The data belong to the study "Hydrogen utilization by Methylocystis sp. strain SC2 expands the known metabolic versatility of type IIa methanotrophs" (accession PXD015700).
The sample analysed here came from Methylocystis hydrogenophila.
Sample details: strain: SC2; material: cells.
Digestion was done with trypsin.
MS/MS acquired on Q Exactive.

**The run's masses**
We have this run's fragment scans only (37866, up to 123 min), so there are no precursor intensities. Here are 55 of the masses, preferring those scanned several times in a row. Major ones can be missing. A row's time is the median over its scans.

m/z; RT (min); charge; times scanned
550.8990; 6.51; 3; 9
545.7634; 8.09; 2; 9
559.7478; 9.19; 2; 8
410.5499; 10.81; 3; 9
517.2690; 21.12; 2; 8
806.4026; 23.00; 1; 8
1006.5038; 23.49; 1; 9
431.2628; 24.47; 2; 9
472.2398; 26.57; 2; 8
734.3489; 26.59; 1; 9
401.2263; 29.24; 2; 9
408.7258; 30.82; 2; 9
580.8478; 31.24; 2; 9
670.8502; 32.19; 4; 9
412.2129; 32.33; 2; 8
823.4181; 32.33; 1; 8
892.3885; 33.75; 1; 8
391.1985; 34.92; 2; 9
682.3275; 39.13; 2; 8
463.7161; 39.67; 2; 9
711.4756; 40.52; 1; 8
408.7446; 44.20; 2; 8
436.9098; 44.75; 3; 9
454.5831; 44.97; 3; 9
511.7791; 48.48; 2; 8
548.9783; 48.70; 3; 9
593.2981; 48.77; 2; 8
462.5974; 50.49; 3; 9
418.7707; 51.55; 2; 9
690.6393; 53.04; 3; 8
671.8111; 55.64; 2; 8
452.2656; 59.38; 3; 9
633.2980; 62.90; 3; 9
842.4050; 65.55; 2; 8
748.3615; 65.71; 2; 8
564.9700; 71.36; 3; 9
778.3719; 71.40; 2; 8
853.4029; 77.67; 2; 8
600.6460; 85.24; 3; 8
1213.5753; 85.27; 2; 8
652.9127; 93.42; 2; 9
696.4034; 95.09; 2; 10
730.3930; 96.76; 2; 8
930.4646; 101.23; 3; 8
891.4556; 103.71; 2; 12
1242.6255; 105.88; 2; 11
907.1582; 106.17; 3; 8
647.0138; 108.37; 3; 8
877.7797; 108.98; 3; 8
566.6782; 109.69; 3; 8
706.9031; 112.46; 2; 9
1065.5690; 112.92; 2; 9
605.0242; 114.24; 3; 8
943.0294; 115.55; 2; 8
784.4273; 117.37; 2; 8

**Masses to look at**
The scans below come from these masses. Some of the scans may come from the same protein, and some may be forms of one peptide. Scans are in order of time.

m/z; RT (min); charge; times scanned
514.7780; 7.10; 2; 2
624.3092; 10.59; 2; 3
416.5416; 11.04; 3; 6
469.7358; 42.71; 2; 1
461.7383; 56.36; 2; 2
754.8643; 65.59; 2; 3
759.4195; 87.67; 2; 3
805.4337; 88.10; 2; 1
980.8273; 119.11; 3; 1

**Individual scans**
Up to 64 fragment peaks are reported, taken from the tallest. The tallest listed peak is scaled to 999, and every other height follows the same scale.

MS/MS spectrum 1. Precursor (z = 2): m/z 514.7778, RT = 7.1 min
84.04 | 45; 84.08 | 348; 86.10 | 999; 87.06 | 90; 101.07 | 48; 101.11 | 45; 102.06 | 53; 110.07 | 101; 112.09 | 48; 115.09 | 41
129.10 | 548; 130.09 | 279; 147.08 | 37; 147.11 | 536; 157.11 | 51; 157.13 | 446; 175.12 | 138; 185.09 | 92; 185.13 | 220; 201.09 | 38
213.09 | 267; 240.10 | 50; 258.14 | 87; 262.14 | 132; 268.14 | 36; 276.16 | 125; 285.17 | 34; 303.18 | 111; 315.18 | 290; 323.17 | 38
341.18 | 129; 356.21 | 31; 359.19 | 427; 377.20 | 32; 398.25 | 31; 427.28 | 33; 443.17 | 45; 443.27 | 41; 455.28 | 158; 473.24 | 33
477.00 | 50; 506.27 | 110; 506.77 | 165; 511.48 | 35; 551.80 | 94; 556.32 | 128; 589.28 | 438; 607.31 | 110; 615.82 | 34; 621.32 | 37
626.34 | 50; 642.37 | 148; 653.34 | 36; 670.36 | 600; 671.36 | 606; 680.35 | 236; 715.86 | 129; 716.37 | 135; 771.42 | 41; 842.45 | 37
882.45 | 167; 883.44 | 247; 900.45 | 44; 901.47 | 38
Assigned peaks: 147.11 y1 +K, 262.14 y2 +D, 359.19 y3 +P, 473.24 y4 +N, 285.17 b2 +RQ, 356.21 b3 +A, 455.28 b4 +V, 556.32 b5 +T, 670.36 b6 +N, 882.45 b8 +PD, 129.10 y1-H2O, 130.09 y1-NH3, 341.18 y3-H2O, 268.14 b2-NH3, 653.34 b6-NH3, 642.37 a6, 506.27 parent-NH3++, 84.04 Q-NH3 immonium, 84.08 K-NH3 immonium, 87.06 N immonium, 101.07 Q immonium, 101.11 K immonium, 112.09 R-NH3 immonium
First choice: RQAVTNPDK
Probability correct: 99%

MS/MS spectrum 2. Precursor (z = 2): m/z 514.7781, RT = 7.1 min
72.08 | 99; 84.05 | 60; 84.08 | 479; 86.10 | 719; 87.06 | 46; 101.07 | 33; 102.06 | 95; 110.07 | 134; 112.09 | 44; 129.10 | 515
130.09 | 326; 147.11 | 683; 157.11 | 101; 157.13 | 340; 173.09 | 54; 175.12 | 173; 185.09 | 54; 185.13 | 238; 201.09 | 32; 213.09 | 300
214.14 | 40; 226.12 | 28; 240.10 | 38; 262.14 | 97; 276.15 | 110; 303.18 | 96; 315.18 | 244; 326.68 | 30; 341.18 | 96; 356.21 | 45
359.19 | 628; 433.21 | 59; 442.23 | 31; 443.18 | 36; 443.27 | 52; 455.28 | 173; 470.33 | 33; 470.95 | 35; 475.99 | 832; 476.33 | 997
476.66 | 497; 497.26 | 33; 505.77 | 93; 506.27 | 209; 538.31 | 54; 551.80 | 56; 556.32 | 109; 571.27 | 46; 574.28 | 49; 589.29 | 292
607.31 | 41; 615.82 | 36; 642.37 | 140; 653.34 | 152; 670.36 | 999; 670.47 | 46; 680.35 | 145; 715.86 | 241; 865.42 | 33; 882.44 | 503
Same precursor as scan 1 and at about the same time. Shared peaks include that scan's b3, b4, b5, b6, b8, y1, y2 and y3.
Assigned peaks: 147.11 y1 +K, 262.14 y2 +D, 359.19 y3 +P, 574.28 y5 +TN, 356.21 b3 +RQA, 455.28 b4 +V, 556.32 b5 +T, 670.36 b6 +N, 882.44 b8 +PD, 129.10 y1-H2O, 130.09 y1-NH3, 341.18 y3-H2O, 538.31 b5-H2O, 653.34 b6-NH3, 326.68 b6-H2O++, 865.42 b8-NH3, 433.21 b8-NH3++, 642.37 a6, 505.77 parent-H2O++, 506.27 parent-NH3++, 72.08 V immonium, 84.05 Q-NH3 immonium, 84.08 K-NH3 immonium, 87.06 N immonium, 101.07 Q immonium, 112.09 R-NH3 immonium
First choice: RQAVTNPDK
Probability correct: 99%

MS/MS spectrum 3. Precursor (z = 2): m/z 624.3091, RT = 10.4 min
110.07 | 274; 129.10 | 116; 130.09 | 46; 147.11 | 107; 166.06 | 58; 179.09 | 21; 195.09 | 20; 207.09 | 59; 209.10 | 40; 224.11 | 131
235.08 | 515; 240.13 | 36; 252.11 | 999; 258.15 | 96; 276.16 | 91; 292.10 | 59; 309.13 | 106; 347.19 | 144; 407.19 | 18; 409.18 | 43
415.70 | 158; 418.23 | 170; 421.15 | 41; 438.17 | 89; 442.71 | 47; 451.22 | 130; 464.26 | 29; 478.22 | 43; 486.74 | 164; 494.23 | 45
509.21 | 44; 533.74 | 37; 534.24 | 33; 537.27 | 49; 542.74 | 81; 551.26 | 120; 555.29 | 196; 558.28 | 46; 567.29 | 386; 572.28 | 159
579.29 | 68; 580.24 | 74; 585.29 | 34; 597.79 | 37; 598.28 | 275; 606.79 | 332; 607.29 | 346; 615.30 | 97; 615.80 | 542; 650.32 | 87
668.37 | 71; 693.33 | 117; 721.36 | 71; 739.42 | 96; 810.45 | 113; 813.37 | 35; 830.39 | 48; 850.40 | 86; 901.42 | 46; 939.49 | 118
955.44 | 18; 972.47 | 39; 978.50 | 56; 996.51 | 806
Assigned peaks: 147.11 y1 +K, 276.16 y2 +E, 347.19 y3 +A, 418.23 y4 +A, 555.29 y5 +H, 668.37 y6 +I, 739.42 y7 +A, 810.45 y8 +A, 939.49 y9 +E, 996.51 y10 +G, 567.29 y11++ +H, 252.11 b2 +NH, 309.13 b3 +G, 438.17 b4 +E, 509.21 b5 +A, 580.24 b6 +A, 693.33 b7 +I, 830.39 b8 +H, 415.70 b8++, 901.42 b9 +A, 451.22 b9++, 972.47 b10 +A, 486.74 b10++, 551.26 b11++ +E, 129.10 y1-H2O, 130.09 y1-NH3, 258.15 y2-H2O, 978.50 y10-H2O, 558.28 y11-H2O++, 235.08 b2-NH3, 292.10 b3-NH3, 421.15 b4-NH3, 813.37 b8-NH3, 407.19 b8-NH3++, 442.71 b9-NH3++, 955.44 b10-NH3, 478.22 b10-NH3++, 542.74 b11-NH3++, 224.11 a2, 615.30 parent-H2O++, 615.80 parent-NH3++, 195.09 internal HG, 209.10 internal HA, 409.18 internal HAAE, 110.07 H immonium
First choice: NHGEAAIHAAEK
Probability correct: 99%

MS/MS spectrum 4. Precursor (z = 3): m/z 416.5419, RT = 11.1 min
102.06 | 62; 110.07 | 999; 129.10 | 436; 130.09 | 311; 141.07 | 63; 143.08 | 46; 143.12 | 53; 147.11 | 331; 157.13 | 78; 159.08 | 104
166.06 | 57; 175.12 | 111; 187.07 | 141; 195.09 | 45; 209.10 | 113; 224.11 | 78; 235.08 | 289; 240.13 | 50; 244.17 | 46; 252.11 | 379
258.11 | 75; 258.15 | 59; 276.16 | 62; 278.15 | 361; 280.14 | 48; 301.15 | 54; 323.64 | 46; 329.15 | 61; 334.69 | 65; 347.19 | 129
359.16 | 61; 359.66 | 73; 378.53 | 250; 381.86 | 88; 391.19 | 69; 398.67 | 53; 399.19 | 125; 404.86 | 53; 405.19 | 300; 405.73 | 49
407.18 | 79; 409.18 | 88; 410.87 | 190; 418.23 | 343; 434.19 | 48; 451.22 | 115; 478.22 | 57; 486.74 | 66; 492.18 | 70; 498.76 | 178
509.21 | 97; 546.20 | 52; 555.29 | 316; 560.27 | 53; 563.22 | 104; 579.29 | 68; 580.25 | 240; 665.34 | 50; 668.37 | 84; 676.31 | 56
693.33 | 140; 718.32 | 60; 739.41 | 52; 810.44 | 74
The same neutral mass as scan 3, in a different charge state. Recurring here: that scan's y1, y2, y3, y4, y5, y6, y7 and y8.
Assigned peaks: 147.11 y1 +K, 276.16 y2 +E, 347.19 y3 +A, 418.23 y4 +A, 555.29 y5 +H, 278.15 y5++, 668.37 y6 +I, 334.69 y6++, 739.41 y7 +A, 810.44 y8 +A, 405.73 y8++, 498.76 y10++ +GE, 378.53 y11+++ +H, 252.11 b2 +NH, 509.21 b5 +GEA, 580.25 b6 +A, 693.33 b7 +I, 451.22 b9++ +HA, 486.74 b10++ +A, 129.10 y1-H2O, 130.09 y1-NH3, 258.15 y2-H2O, 235.08 b2-NH3, 492.18 b5-NH3, 563.22 b6-NH3, 676.31 b7-NH3, 407.18 b8-NH3++, 478.22 b10-NH3++, 224.11 a2, 665.34 a7, 410.87 parent-NH3+++, 143.08 internal AA, 159.08 internal GE-CO, 187.07 internal GE, 195.09 internal HG, 209.10 internal HA, 258.11 internal GEA, 280.14 internal HAA, 329.15 internal GEAA, 409.18 internal HAAE, 102.06 E immonium, 110.07 H immonium
First choice: NHGEAAIHAAEK
Probability correct: 99%

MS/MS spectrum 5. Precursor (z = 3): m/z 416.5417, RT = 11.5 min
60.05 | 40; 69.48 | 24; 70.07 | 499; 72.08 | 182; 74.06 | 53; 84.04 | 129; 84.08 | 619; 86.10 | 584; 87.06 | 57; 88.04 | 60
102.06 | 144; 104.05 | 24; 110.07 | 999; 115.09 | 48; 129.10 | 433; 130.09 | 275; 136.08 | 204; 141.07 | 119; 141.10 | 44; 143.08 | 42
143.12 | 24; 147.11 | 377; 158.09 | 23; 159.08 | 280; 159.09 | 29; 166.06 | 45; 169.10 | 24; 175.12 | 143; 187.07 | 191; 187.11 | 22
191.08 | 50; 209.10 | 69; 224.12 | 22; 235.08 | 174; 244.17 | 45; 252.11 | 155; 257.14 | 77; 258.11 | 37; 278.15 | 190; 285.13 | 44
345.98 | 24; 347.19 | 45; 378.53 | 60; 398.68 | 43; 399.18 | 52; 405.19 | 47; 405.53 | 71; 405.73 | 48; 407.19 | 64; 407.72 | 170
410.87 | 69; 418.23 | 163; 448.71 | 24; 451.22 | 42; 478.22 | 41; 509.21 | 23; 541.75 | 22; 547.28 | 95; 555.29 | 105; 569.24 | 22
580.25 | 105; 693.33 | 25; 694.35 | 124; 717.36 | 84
Same neutral mass as scan 3, in a different charge state. Recurring here: that scan's b5, b6, b7, b9++, y1, y3, y4 and y5.
Assigned peaks: 147.11 y1 +K, 74.06 y1++, 347.19 y3 +AE, 418.23 y4 +A, 555.29 y5 +H, 278.15 y5++, 405.73 y8++ +AAI, 378.53 y11+++ +HGE, 252.11 b2 +NH, 509.21 b5 +GEA, 580.25 b6 +A, 693.33 b7 +I, 451.22 b9++ +HA, 129.10 y1-H2O, 130.09 y1-NH3, 235.08 b2-NH3, 407.19 b8-NH3++, 478.22 b10-NH3++, 87.06 a1, 224.12 a2, 410.87 parent-NH3+++, 115.09 internal AA-CO, 143.08 internal AA, 159.08 internal GE-CO, 187.07 internal GE, 209.10 internal HA, 258.11 internal GEA, 84.04 E-H2O immonium, 84.08 K-NH3 immonium, 86.10 L/I immonium, 102.06 E immonium, 110.07 H immonium
First choice: NHGEAAIHAAEK
Probability correct: 99%

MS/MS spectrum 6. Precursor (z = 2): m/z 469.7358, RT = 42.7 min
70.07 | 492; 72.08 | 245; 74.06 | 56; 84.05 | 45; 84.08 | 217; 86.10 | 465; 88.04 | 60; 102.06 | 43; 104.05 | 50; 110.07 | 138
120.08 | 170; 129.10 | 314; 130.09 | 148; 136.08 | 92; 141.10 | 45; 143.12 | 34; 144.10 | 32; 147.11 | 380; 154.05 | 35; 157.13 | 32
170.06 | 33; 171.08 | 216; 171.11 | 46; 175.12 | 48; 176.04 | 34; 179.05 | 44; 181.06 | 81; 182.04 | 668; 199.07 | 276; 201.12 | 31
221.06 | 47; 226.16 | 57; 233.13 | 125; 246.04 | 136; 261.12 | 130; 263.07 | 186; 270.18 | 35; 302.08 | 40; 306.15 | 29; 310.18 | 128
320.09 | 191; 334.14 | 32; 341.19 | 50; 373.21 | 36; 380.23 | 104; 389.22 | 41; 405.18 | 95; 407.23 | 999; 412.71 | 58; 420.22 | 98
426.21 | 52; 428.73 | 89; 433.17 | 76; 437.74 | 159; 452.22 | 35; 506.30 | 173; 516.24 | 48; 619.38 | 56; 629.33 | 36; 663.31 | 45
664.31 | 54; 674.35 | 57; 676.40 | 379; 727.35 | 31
Assigned peaks: 147.11 y1 +K, 310.18 y2 +Y, 407.23 y3 +P, 506.30 y4 +V, 619.38 y5 +L, 676.40 y6 +G, 263.07 b2 +DM(+15.99), 320.09 b3 +G, 129.10 y1-H2O, 130.09 y1-NH3, 389.22 y3-H2O, 199.07 b2-CH4SO, 302.08 b3-H2O, 88.04 a1, 437.74 parent-CH4SO++, 143.12 internal GL-CO, 171.11 internal GL, 233.13 internal PY-CO, 261.12 internal PY, 270.18 internal GLV, 70.07 P immonium, 72.08 V immonium, 84.08 K-NH3 immonium, 86.10 L/I immonium, 104.05 M immonium, 136.08 Y immonium
First choice: DM(+15.99)GLVPYK
Probability correct: 99%

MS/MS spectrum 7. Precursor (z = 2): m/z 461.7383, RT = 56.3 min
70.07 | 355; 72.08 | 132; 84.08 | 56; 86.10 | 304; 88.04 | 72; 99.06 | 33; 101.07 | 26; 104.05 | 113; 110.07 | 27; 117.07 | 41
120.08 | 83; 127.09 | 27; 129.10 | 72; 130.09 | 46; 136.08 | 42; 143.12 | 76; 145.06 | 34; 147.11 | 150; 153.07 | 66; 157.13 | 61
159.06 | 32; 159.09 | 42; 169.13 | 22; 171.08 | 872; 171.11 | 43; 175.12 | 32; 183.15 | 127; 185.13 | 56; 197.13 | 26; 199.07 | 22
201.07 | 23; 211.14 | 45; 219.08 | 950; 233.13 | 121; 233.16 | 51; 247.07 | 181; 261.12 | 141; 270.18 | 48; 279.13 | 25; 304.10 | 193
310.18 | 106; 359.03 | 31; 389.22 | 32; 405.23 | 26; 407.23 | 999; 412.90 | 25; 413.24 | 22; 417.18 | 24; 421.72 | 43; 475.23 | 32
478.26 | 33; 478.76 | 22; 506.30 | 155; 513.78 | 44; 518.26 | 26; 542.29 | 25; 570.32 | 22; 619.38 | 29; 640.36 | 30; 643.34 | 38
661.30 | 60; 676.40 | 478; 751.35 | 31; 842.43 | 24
Compared with scan 6, the neutral mass is about 16.00 Da lighter. Recurring here: scan 6's y1, y2, y3, y4, y5 and y6. Moved by the same mass: scan 6's b2 to 247.07, b3 to 304.10.
Assigned peaks: 147.11 y1 +K, 310.18 y2 +Y, 407.23 y3 +P, 506.30 y4 +V, 619.38 y5 +L, 676.40 y6 +G, 247.07 b2 +DM, 304.10 b3 +G, 417.18 b4 +L, 129.10 y1-H2O, 130.09 y1-NH3, 389.22 y3-H2O, 88.04 a1, 219.08 a2, 143.12 internal GL-CO, 169.13 internal VP-CO, 171.11 internal GL, 197.13 internal VP, 233.13 internal PY-CO, 261.12 internal PY, 270.18 internal GLV, 70.07 P immonium, 72.08 V immonium, 84.08 K-NH3 immonium, 86.10 L/I immonium, 104.05 M immonium, 136.08 Y immonium
First choice: DMGLVPYK
Probability correct: 99%
Looks chimeric with: GSPLALAQTHMVR, charge 3, m/z 460.92; its peaks: 145.06 b2, 175.12 y1, 405.23 y3, 542.29 y4, 643.34 y5, 842.43 y7

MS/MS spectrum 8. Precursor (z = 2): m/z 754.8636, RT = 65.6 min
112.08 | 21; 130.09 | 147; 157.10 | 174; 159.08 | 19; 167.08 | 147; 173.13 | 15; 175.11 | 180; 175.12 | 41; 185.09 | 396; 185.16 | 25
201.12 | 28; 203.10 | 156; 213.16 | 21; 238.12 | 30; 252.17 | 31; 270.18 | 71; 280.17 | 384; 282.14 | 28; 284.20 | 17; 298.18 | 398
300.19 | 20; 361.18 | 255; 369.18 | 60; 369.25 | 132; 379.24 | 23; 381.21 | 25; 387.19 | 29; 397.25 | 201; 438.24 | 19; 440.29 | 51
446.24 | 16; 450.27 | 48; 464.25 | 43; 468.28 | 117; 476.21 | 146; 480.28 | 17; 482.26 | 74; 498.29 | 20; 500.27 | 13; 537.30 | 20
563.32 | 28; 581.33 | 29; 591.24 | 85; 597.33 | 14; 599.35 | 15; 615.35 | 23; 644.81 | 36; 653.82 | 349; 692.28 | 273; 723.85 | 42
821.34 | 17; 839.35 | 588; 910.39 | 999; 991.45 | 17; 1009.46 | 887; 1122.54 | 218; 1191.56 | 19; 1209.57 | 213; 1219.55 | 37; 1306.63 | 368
Assigned peaks: 175.12 y1 +R, 361.18 y3 +GE, 476.21 y4 +D, 591.24 y5 +D, 692.28 y6 +T, 839.35 y7 +F, 910.39 y8 +A, 1009.46 y9 +V, 1122.54 y10 +I, 1209.57 y11 +S, 1306.63 y12 +P, 653.82 y12++, 203.10 b2 +TT, 387.19 b4 +PS, 500.27 b5 +I, 599.35 b6 +V, 821.34 y7-H2O, 991.45 y9-H2O, 1191.56 y11-H2O, 644.81 y12-H2O++, 185.09 b2-H2O, 282.14 b3-H2O, 369.18 b4-H2O, 482.26 b5-H2O, 581.33 b6-H2O, 175.11 a2, 173.13 internal SI-CO, 185.16 internal IV-CO, 201.12 internal SI, 213.16 internal IV, 280.17 internal PSI-H2O, 284.20 internal IVA, 298.18 internal PSI, 300.19 internal SIV, 397.25 internal PSIV, 468.28 internal PSIVA, 615.35 internal PSIVAF
First choice: TTPSIVAFTDDGER
Probability correct: 99%

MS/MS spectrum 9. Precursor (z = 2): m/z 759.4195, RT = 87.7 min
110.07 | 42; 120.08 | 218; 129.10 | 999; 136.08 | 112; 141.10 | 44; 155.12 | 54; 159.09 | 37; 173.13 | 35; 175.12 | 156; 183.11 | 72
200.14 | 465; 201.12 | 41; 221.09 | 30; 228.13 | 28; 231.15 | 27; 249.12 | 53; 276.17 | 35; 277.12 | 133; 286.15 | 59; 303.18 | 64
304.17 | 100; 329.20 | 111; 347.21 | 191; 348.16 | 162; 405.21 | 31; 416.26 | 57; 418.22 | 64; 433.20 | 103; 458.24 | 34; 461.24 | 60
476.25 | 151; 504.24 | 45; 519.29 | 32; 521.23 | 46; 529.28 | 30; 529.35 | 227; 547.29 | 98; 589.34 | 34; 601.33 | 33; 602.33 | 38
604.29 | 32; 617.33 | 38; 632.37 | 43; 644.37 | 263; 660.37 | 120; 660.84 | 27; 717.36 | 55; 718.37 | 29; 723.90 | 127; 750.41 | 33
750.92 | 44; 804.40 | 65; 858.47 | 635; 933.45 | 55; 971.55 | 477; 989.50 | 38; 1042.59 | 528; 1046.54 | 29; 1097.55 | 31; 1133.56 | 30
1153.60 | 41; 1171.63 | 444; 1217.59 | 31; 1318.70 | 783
Assigned peaks: 175.12 y1 +R, 303.18 y2 +Q, 416.26 y3 +I, 529.35 y4 +L, 644.37 y5 +D, 858.47 y7 +VD, 971.55 y8 +L, 1042.59 y9 +A, 1171.63 y10 +E, 1318.70 y11 +F, 723.90 y12++ +K, 200.14 b2 +AK, 347.21 b3 +F, 476.25 b4 +E, 547.29 b5 +A, 660.37 b6 +L, 989.50 b9 +VDD, 286.15 y2-NH3, 183.11 b2-NH3, 329.20 b3-H2O, 458.24 b4-H2O, 529.28 b5-H2O, 519.29 a5, 750.41 parent-H2O++, 249.12 internal FE-CO, 277.12 internal FE, 348.16 internal FEA, 405.21 internal KFE, 461.24 internal FEAL, 120.08 F immonium, 750.92 parent-H2O++ isotope
First choice: AKFEALVDDLIQR
Probability correct: 99%

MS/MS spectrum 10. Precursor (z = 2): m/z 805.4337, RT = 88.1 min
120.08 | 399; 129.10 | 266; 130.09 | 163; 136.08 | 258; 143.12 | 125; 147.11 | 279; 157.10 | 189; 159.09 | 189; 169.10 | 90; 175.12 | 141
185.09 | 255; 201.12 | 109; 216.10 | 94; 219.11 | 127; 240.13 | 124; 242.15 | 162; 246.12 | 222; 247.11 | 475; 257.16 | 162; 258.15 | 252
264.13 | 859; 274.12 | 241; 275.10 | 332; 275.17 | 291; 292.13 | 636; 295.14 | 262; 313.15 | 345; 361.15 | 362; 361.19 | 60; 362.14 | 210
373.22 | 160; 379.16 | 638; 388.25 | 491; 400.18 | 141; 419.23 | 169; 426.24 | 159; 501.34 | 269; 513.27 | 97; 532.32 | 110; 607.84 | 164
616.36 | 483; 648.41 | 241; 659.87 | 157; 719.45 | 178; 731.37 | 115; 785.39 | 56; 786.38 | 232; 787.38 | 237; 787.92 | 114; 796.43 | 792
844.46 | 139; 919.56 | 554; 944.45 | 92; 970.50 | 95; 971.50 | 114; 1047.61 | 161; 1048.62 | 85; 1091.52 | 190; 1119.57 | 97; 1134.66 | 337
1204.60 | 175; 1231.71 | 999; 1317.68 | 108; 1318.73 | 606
Assigned peaks: 147.11 y1 +K, 275.17 y2 +Q, 388.25 y3 +L, 501.34 y4 +I, 648.41 y5 +F, 719.45 y6 +A, 919.56 y8 +IS, 1134.66 y10 +SQ, 1231.71 y11 +P, 616.36 y11++, 1318.73 y12 +S, 659.87 y12++, 292.13 b2 +QY, 379.16 b3 +S, 129.10 y1-H2O, 130.09 y1-NH3, 257.16 y2-H2O, 258.15 y2-NH3, 607.84 y11-NH3++, 274.12 b2-H2O, 275.10 b2-NH3, 361.15 b3-H2O, 362.14 b3-NH3, 786.38 b7-H2O, 944.45 b9-H2O, 1091.52 b10-H2O, 1204.60 b11-H2O, 1317.68 b12-H2O, 264.13 a2, 796.43 parent-H2O++, 157.10 internal SP-CO, 185.09 internal SP, 201.12 internal IS, 216.10 internal SQ, 219.11 internal AF, 242.15 internal QI, 295.14 internal PSQ-H2O, 313.15 internal PSQ, 400.18 internal SPSQ, 419.23 internal ISAF, 513.27 internal PSQIS, 120.08 F immonium, 136.08 Y immonium
First choice: QYSPSQISAFILQK
Probability correct: 99%

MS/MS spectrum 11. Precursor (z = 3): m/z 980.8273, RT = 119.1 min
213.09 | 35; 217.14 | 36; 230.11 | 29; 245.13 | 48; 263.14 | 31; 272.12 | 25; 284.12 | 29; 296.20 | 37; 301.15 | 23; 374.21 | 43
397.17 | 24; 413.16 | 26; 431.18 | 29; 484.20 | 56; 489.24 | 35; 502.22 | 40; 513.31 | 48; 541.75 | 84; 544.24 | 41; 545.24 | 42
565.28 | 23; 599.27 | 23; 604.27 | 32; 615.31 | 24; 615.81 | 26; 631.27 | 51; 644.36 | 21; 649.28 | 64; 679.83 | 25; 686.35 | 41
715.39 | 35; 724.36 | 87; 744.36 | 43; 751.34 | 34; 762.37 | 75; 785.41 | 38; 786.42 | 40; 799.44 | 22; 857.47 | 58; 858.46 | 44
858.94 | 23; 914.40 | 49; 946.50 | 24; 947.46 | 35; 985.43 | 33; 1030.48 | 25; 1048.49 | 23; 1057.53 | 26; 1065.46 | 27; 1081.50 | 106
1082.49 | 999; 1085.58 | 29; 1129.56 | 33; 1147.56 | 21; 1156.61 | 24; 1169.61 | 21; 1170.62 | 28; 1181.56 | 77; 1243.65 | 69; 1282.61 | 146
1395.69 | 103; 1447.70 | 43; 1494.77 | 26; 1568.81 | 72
Assigned peaks: 374.21 y3 +AQR, 489.24 y4 +D, 1081.50 y9, 431.18 b4, 502.22 b5 +A, 649.28 b6 +F, 762.37 b7 +L, 1048.49 b10 +GQT, 1147.56 b11 +V, 1447.70 b14 +TQA, 213.09 b2-H2O, 284.12 b3-H2O, 413.16 b4-H2O, 484.20 b5-H2O, 631.27 b6-H2O, 744.36 b7-H2O, 1030.48 b10-H2O, 1129.56 b11-H2O, 272.12 internal AEA, 301.15 internal TQA
First choice: ETAEAFLGQTVTQAVITVPAYFNDAQR
Probability correct: 90%

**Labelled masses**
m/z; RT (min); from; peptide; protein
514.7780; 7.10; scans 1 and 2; RQAVTNPDK; dnaK
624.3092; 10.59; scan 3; NHGEAAIHAAEK; a variant or close relative of dnaK
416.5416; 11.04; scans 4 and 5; NHGEAAIHAAEK; a variant or close relative of dnaK
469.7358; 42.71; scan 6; DM(+15.99)GLVPYK; dnaK
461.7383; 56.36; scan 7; DMGLVPYK; dnaK
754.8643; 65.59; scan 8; TTPSIVAFTDDGER; dnaK
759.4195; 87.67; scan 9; AKFEALVDDLIQR; dnaK
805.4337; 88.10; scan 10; QYSPSQISAFILQK; dnaK
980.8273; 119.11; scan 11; ETAEAFLGQTVTQAVITVPAYFNDAQR; dnaK

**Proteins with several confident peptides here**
- Scans 1, 2, 3, 4, 5, 6, 7, 8, 9, 10 and 11: 7 peptides of Chaperone protein DnaK (dnaK, A0ABX6EHL0, Methylocystis rosea) or of its close relatives.